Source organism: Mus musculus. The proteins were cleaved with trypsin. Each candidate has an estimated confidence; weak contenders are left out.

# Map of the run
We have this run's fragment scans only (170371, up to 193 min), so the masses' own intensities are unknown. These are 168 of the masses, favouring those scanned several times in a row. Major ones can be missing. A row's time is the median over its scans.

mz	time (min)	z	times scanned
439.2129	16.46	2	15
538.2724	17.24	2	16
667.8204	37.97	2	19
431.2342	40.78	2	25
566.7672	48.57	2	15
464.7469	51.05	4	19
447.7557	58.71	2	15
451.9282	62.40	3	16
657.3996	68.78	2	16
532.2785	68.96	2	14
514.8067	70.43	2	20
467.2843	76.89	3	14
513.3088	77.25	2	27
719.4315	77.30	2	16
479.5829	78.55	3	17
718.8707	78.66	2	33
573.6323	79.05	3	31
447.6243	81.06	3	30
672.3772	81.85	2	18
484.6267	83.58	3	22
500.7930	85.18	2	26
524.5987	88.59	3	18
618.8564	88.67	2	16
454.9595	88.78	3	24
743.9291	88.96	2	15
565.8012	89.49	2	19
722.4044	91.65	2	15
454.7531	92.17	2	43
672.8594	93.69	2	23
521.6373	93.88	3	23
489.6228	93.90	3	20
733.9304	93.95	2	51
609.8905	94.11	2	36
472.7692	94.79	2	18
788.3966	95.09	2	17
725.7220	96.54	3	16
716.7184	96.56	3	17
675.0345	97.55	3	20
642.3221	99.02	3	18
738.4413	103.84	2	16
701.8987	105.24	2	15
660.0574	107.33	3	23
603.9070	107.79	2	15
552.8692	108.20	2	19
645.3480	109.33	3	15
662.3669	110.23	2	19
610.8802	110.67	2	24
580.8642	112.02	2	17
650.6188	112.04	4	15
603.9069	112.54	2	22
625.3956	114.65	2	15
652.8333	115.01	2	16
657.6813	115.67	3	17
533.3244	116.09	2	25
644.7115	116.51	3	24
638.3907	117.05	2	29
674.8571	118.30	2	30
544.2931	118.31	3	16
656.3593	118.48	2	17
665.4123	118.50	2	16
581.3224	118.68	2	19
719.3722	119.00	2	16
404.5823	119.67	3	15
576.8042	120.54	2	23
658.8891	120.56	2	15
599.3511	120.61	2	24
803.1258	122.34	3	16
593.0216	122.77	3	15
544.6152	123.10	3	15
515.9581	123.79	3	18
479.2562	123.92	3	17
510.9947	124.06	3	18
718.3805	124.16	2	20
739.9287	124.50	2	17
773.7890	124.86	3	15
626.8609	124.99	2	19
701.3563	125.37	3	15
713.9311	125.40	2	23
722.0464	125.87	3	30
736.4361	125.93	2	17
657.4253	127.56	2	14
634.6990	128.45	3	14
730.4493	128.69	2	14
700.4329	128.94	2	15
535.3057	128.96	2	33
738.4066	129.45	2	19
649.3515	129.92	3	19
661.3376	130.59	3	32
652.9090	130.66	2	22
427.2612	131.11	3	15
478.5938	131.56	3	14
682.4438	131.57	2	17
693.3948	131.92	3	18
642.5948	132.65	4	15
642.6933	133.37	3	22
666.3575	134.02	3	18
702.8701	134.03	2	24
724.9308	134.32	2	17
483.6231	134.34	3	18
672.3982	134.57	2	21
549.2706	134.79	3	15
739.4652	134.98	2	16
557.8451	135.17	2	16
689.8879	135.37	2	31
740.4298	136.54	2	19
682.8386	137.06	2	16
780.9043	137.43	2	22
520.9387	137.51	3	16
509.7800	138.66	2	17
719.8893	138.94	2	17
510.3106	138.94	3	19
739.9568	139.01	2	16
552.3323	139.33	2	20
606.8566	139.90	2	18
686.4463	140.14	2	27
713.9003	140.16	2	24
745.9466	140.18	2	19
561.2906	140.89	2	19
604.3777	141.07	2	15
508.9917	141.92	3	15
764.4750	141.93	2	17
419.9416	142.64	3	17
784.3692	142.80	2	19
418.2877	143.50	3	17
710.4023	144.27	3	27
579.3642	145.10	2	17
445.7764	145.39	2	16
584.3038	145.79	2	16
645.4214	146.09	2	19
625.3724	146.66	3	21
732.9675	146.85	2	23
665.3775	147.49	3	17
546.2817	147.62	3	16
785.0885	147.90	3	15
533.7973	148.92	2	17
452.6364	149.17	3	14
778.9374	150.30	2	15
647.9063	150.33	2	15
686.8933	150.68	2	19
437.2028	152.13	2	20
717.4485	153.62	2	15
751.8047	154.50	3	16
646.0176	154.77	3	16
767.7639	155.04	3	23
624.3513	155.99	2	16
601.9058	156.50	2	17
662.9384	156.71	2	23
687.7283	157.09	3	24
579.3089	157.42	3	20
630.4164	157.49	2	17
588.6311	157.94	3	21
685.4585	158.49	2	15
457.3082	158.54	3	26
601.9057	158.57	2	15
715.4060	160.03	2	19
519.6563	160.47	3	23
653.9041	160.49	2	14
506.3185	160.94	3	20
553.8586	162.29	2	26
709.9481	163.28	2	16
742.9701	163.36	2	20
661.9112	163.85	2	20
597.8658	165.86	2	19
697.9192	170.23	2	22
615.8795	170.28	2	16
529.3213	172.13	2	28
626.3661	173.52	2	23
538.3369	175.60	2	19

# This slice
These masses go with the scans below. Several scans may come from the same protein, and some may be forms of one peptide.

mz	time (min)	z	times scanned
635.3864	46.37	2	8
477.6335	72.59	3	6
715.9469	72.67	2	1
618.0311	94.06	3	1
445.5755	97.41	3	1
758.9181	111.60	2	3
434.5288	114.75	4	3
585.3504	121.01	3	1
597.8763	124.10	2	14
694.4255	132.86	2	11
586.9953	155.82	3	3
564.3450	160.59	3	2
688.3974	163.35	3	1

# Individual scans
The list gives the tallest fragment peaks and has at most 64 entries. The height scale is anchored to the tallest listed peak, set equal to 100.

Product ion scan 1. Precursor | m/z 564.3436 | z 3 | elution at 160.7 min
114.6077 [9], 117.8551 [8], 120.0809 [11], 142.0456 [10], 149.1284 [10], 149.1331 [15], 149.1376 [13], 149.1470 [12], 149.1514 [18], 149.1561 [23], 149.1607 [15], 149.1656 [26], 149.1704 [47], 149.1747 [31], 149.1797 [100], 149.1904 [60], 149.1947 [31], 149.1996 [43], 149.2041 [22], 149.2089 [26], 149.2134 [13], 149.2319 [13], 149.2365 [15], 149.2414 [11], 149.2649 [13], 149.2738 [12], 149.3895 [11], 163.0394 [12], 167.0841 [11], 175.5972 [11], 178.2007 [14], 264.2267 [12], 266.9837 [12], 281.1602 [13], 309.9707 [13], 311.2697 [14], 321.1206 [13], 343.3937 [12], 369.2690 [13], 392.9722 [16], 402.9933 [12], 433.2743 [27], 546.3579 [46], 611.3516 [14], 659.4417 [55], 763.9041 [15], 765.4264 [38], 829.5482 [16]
Interpreted peaks: {"y3": 611.3516, "y5": 765.4264, "b2": 433.2743, "b3": 546.3579, "b4": 659.4417, "b6": 829.5482}
Proposed peptide: (tmtpro)-GALLLGPPGCGK(tmtpro), probability 0.80
From: Mitochondrial inner membrane m-AAA protease component paraplegin (Spg7, Q3ULF4), if the peptide is right

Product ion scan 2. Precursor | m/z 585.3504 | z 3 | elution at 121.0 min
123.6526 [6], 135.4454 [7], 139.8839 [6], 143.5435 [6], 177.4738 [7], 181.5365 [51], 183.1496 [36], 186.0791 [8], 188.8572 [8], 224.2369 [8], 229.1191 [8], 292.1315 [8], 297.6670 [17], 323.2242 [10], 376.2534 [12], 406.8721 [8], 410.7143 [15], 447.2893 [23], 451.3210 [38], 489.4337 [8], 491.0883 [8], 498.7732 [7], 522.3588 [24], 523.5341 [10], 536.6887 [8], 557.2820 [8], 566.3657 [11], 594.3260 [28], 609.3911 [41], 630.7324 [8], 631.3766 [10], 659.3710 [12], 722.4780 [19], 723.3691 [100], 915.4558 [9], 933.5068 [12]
Interpreted peaks: {"y1": 451.3210, "y2": 522.3588, "y3": 609.3911, "y4": 722.4780, "b1": 376.2534, "b2": 447.2893, "b3": 594.3260, "b4": 723.3691, "b6": 933.5068, "b4-CH4SO": 659.3710}
Proposed peptide: (tmtpro)-AAM(ox)EPIVISAK(tmtpro), probability 0.99
From: Talin-1 (Tln1, P26039)

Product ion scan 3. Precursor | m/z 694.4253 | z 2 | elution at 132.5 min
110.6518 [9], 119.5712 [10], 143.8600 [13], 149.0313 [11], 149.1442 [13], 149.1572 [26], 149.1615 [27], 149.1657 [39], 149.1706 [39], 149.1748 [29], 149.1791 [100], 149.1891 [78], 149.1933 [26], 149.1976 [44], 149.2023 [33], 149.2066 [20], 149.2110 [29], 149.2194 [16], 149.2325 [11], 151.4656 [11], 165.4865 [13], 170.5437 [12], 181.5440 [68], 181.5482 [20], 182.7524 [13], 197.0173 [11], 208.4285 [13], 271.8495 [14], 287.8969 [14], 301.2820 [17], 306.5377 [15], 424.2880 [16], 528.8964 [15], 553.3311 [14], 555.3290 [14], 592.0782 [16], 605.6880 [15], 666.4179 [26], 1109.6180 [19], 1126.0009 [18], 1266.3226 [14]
Interpreted peaks: {"b2": 553.3311, "b3": 666.4179, "a1": 424.2880}
Proposed peptide: (tmtpro)-FTIVDGK(tmtpro), probability 0.70
From: Mitochondrial inner membrane m-AAA protease component paraplegin (Spg7, Q3ULF4), if the peptide is right

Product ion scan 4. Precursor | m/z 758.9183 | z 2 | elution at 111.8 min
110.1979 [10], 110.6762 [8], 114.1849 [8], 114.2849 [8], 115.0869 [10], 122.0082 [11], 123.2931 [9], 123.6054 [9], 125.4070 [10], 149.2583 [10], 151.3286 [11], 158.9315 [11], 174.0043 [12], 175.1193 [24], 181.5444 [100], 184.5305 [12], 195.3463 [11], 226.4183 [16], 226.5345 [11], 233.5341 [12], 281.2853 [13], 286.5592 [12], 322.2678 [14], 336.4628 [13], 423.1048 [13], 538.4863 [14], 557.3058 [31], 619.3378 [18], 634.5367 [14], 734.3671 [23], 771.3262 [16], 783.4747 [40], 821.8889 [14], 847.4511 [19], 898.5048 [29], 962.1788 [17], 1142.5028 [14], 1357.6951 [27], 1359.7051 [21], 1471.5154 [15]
Interpreted peaks: {"y1": 175.1193, "y5": 557.3058, "y7": 783.4747, "y8": 898.5048, "b3": 619.3378, "b4": 734.3671, "b5": 847.4511}
Proposed peptide: (tmtpro)-AQDDLIPAVDR, probability 0.99
From: Shiftless antiviral inhibitor of ribosomal frameshifting protein homolog (Shfl, Q8CAK3)

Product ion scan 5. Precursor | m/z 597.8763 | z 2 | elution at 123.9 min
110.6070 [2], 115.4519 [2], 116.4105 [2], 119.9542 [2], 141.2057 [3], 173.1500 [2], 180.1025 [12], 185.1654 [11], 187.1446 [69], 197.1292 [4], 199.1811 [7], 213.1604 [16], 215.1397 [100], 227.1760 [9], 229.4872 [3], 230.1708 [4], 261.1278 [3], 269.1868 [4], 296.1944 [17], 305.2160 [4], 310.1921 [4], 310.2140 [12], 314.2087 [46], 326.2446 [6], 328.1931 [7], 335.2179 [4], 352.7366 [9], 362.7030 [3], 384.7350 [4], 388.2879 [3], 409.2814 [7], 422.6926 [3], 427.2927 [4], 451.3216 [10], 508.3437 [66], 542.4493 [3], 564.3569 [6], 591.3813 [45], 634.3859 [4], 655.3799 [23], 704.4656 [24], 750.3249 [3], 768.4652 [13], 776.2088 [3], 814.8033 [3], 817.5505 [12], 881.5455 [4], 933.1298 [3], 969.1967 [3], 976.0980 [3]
Interpreted peaks: {"y1": 451.3216, "y2": 508.3437, "y3": 655.3799, "y4": 768.4652, "y4²⁺": 384.7350, "y5": 881.5455, "b2": 215.1397, "b3": 314.2087, "b4": 427.2927, "y3-CH4SO": 591.3813, "y4-CH4SO": 704.4656, "y4-CH4SO²⁺": 352.7366, "y5-CH4SO": 817.5505, "b2-H2O": 197.1292, "b3-H2O": 296.1944, "b4-H2O": 409.2814, "a2": 187.1446, "internal LV-CO": 185.1654, "internal LL-CO": 199.1811, "internal LV": 213.1604, "internal LL": 227.1760, "internal LM(ox)": 261.1278, "internal LVL": 326.2446, "intact tag": 305.2160}
Proposed peptide: TLVLLM(ox)GK(tmtpro), probability 0.99
From: Profilin-1 (Pfn1, P62962)

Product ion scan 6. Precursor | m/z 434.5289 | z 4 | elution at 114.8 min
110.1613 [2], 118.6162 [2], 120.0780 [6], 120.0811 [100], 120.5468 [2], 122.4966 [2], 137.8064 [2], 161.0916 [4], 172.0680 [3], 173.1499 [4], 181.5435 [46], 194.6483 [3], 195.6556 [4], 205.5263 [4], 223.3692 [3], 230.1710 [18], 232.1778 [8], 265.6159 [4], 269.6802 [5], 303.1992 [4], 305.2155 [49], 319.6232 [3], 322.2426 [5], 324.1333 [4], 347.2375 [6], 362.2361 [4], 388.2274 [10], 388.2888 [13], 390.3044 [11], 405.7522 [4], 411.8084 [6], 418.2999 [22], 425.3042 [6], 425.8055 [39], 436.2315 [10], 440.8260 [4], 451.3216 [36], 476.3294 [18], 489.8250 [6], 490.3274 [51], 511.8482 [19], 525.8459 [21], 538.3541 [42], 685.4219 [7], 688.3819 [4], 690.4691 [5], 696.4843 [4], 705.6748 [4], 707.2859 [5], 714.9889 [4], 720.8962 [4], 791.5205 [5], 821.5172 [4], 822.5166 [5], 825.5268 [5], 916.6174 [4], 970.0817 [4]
Interpreted peaks: {"y1": 451.3216, "y2": 538.3541, "y2²⁺": 269.6802, "y3": 685.4219, "b1": 418.2999, "b2²⁺": 425.8055, "b3²⁺": 490.3274, "b4²⁺": 525.8459, "a1": 390.3044, "imm. F": 120.0811, "intact tag": 305.2155}
Proposed peptide: (tmtpro)-LK(tmtpro)EAFSK(tmtpro), probability 0.99
From: Aquaporin-4 (Aqp4, P55088)

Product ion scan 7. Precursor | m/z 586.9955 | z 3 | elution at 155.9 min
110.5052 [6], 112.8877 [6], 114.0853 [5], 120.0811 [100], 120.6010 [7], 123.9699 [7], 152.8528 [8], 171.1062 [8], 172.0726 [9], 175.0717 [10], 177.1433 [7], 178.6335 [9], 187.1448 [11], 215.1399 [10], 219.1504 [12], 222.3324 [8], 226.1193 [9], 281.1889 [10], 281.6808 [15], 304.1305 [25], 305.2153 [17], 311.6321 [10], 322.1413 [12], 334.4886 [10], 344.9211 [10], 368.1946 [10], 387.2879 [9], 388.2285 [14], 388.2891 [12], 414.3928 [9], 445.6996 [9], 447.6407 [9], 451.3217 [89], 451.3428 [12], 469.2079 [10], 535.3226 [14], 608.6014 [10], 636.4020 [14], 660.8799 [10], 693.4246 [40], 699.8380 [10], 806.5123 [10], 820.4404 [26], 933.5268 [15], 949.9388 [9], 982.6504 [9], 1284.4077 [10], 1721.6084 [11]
Interpreted peaks: {"y1": 451.3217, "y3": 636.4020, "y4": 693.4246, "y5": 806.5123, "b2": 175.0717, "b3": 322.1413, "b4": 469.2079, "y2-NH3²⁺": 281.6808, "b3-H2O": 304.1305, "internal NG": 172.0726, "internal LT-CO": 187.1448, "internal LT": 215.1399, "imm. F": 120.0811, "intact tag": 305.2153}
Proposed peptide: SSFFVNGLTLGGQK(tmtpro), probability 0.99
From: Profilin-1 (Pfn1, P62962)

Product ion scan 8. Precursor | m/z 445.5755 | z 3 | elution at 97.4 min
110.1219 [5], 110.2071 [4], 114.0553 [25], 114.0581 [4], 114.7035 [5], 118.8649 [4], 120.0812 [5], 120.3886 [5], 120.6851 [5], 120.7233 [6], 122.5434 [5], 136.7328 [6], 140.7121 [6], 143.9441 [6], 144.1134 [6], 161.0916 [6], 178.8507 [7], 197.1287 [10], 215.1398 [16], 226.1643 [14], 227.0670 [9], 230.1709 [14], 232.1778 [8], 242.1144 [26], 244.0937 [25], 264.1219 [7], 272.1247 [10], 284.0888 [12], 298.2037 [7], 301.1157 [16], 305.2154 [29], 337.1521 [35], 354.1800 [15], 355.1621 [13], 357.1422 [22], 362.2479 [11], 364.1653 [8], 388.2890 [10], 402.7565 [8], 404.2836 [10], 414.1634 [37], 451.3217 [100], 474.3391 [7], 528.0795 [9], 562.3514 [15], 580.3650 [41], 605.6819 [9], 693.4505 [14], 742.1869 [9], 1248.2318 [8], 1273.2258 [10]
Interpreted peaks: {"y1": 451.3217, "y1²⁺": 226.1643, "y2": 580.3650, "y3": 693.4505, "b1": 114.0553, "b2": 242.1144, "b3": 357.1422, "b4": 414.1634, "y2-H2O": 562.3514, "internal QD": 244.0937, "internal DGV": 272.1247, "internal QDG": 301.1157, "intact tag": 305.2154}
Proposed peptide: (ac)-AQDGVELEK(tmtpro), probability 0.99
From: Shiftless antiviral inhibitor of ribosomal frameshifting protein homolog (Shfl, Q8CAK3)

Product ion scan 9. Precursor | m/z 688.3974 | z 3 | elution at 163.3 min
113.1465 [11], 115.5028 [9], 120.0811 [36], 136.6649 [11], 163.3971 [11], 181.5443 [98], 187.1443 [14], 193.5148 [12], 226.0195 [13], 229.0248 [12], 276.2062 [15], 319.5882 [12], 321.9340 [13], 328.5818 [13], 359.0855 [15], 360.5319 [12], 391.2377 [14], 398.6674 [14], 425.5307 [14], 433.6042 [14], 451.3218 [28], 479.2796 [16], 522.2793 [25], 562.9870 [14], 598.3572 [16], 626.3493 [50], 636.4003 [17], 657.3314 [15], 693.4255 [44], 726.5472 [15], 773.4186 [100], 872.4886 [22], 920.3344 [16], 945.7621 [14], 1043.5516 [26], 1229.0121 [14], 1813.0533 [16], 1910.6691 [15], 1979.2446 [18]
Relative to scan 7, this peptide measures about 304.21 Da heavier. Shared peaks include that scan's y1, y3 and y4. Shifted by that mass: that scan's b2 to 479.2796, b3 to 626.3493, b4 to 773.4186.
Interpreted peaks: {"y1": 451.3218, "y3": 636.4003, "y4": 693.4255, "b2": 479.2796, "b3": 626.3493, "b4": 773.4186, "b5": 872.4886, "b7": 1043.5516, "a3": 598.3572, "imm. F": 120.0811}
Proposed peptide: (tmtpro)-SSFFVNGLTLGGQK(tmtpro), probability 0.99
From: Profilin-1 (Pfn1, P62962)

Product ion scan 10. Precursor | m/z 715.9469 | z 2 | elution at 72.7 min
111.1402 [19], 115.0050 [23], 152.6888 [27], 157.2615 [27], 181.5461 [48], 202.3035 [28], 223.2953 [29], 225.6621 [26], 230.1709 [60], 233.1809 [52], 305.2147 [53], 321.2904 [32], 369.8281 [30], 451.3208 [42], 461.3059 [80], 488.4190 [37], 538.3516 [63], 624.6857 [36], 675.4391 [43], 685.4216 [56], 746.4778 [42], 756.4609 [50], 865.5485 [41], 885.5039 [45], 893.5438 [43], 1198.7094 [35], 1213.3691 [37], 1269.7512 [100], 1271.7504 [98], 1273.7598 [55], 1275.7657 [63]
Against scan 6, this peptide measures about 304.21 Da lighter. The peaks in common include scan 6's y1, y2 and y3.
Interpreted peaks: {"y1": 451.3208, "y2": 538.3516, "y3": 685.4216, "y4": 756.4609, "y5": 885.5039, "b3": 675.4391, "b4": 746.4778, "b5": 893.5438, "a5": 865.5485, "intact tag": 305.2147}
Proposed peptide: LK(tmtpro)EAFSK(tmtpro), probability 0.95
From: Aquaporin-4 (Aqp4, P55088)

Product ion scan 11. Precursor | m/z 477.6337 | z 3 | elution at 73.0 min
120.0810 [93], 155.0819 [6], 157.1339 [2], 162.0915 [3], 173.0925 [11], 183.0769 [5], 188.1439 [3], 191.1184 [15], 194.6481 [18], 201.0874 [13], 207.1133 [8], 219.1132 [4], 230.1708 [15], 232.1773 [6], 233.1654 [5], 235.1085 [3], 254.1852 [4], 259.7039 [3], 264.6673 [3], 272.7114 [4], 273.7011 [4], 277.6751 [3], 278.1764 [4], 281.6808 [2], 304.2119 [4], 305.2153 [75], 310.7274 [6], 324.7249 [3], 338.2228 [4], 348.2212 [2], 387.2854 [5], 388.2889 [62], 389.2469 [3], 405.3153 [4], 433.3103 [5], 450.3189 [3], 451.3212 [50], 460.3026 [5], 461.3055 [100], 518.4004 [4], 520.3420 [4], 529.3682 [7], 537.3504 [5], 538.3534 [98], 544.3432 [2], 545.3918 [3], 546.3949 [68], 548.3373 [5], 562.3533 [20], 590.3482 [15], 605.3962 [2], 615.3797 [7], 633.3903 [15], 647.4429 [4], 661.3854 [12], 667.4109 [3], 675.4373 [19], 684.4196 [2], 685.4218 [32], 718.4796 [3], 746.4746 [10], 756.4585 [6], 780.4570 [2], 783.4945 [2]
Same neutral mass as scan 10, in a different charge state and at about the same time. Shared peaks include scan 10's b3, b4, y1, y2, y3 and y4.
Interpreted peaks: {"y1": 451.3212, "y2": 538.3534, "y3": 685.4218, "y4": 756.4585, "b2": 546.3949, "b2²⁺": 273.7011, "b3": 675.4373, "b3²⁺": 338.2228, "b4": 746.4746, "y1-H2O": 433.3103, "y2-H2O": 520.3420, "y3-H2O": 667.4109, "b2-NH3": 529.3682, "a2": 518.4004, "a3": 647.4429, "a4": 718.4796, "internal EA-CO": 173.0925, "internal EA-H2O": 183.0769, "internal AF-CO": 191.1184, "internal EA": 201.0874, "internal FS-CO": 207.1133, "internal AF": 219.1132, "internal FS": 235.1085, "internal K(tmtpro)E-H2O": 544.3432, "internal K(tmtpro)E": 562.3533, "internal K(tmtpro)EA-H2O": 615.3797, "internal K(tmtpro)EA": 633.3903, "internal K(tmtpro)EAF": 780.4570, "imm. F": 120.0810, "intact tag": 305.2153}
Proposed peptide: LK(tmtpro)EAFSK(tmtpro), probability 0.95
From: Aquaporin-4 (Aqp4, P55088)

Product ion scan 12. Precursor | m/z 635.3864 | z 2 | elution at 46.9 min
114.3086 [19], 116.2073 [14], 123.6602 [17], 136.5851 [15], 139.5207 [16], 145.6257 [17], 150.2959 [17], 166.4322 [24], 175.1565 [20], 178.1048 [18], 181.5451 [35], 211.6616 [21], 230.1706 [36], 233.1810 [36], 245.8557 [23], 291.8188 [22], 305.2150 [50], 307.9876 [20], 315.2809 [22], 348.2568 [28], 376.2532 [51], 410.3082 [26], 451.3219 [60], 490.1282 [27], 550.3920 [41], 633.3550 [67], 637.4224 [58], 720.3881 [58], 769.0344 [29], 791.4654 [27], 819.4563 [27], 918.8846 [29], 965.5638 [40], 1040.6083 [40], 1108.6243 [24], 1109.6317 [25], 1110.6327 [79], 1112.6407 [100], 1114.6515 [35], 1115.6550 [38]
Interpreted peaks: none
Proposed peptide: unassigned

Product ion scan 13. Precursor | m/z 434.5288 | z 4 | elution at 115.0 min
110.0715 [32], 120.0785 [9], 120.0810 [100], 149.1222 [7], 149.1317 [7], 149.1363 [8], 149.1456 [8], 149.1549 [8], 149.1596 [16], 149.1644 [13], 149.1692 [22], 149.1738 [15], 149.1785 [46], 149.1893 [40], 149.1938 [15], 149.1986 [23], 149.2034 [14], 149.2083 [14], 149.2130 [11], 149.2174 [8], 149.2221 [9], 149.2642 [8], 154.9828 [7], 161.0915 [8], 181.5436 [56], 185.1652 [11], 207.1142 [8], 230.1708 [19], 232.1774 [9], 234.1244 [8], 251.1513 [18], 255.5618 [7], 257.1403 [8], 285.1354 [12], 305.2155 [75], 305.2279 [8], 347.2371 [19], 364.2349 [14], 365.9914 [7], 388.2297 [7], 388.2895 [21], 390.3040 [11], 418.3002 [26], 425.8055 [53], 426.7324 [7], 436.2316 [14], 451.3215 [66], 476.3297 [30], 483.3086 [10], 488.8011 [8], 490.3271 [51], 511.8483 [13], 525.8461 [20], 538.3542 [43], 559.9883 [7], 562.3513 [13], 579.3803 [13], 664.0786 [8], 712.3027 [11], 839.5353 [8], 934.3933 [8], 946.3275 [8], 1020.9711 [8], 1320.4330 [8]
Same precursor as scan 6 and at about the same time. The peaks in common include that scan's b1, b2²⁺, b3²⁺, b4²⁺, y1 and y2.
Interpreted peaks: {"y1": 451.3215, "y2": 538.3542, "b1": 418.3002, "b2²⁺": 425.8055, "b3²⁺": 490.3271, "b4²⁺": 525.8461, "a1": 390.3040, "imm. F": 120.0810, "intact tag": 305.2155}
Proposed peptide: (tmtpro)-LK(tmtpro)EAFSK(tmtpro), probability 0.99
From: Aquaporin-4 (Aqp4, P55088)

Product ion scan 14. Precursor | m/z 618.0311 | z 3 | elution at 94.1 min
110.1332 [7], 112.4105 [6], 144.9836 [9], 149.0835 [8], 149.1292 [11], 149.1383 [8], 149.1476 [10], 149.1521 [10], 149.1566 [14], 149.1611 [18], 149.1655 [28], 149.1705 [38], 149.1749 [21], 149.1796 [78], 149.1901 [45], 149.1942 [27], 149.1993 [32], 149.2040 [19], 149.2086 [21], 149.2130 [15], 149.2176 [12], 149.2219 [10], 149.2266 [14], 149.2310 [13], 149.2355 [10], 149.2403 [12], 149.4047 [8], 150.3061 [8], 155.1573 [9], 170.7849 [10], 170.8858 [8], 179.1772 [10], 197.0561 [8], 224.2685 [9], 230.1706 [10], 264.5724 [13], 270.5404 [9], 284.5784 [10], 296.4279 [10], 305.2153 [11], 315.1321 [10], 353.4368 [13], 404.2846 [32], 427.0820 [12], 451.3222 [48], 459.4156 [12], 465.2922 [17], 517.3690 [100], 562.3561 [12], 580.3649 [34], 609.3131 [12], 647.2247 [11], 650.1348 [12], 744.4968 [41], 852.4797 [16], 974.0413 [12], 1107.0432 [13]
Interpreted peaks: {"y1": 451.3222, "y2": 580.3649, "y5": 852.4797, "b1": 404.2846, "b2": 517.3690, "b4": 744.4968, "y2-H2O": 562.3561, "intact tag": 305.2153}
Proposed peptide: (tmtpro)-VLVQNAAGSQEK(tmtpro), probability 0.90
From: Talin-1 (Tln1, P26039)

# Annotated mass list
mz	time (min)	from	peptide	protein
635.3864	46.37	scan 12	unknown	-
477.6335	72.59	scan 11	LK(tmtpro)EAFSK(tmtpro)	Aqp4
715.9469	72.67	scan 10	LK(tmtpro)EAFSK(tmtpro)	Aqp4
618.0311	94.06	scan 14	(tmtpro)-VLVQNAAGSQEK(tmtpro)	Tln1
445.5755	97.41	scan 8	(ac)-AQDGVELEK(tmtpro)	Shfl
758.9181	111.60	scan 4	(tmtpro)-AQDDLIPAVDR	Shfl
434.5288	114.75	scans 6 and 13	(tmtpro)-LK(tmtpro)EAFSK(tmtpro)	Aqp4
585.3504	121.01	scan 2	(tmtpro)-AAM(ox)EPIVISAK(tmtpro)	Tln1
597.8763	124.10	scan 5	TLVLLM(ox)GK(tmtpro)	Pfn1
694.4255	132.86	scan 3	(tmtpro)-FTIVDGK(tmtpro) (uncertain)	Spg7, if the peptide is right
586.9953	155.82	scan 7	SSFFVNGLTLGGQK(tmtpro)	Pfn1
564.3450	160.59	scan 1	(tmtpro)-GALLLGPPGCGK(tmtpro) (uncertain)	Spg7, if the peptide is right
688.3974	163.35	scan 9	(tmtpro)-SSFFVNGLTLGGQK(tmtpro)	Pfn1

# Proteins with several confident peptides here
- Scans 2 and 14: 2 peptides of Talin-1 (Tln1, P26039). These scans cover residues 1594-1604 and 2032-2043 of its 2541 residues.
- Scans 4 and 8: 2 peptides of Shiftless antiviral inhibitor of ribosomal frameshifting protein homolog (Shfl, Q8CAK3). These scans cover residues 2-10 and 98-108 of its 290 residues.
- Scans 5, 7 and 9: 2 peptides of Profilin-1 (Pfn1, P62962). These scans cover residues 57-70 and 109-116 of its 140 residues.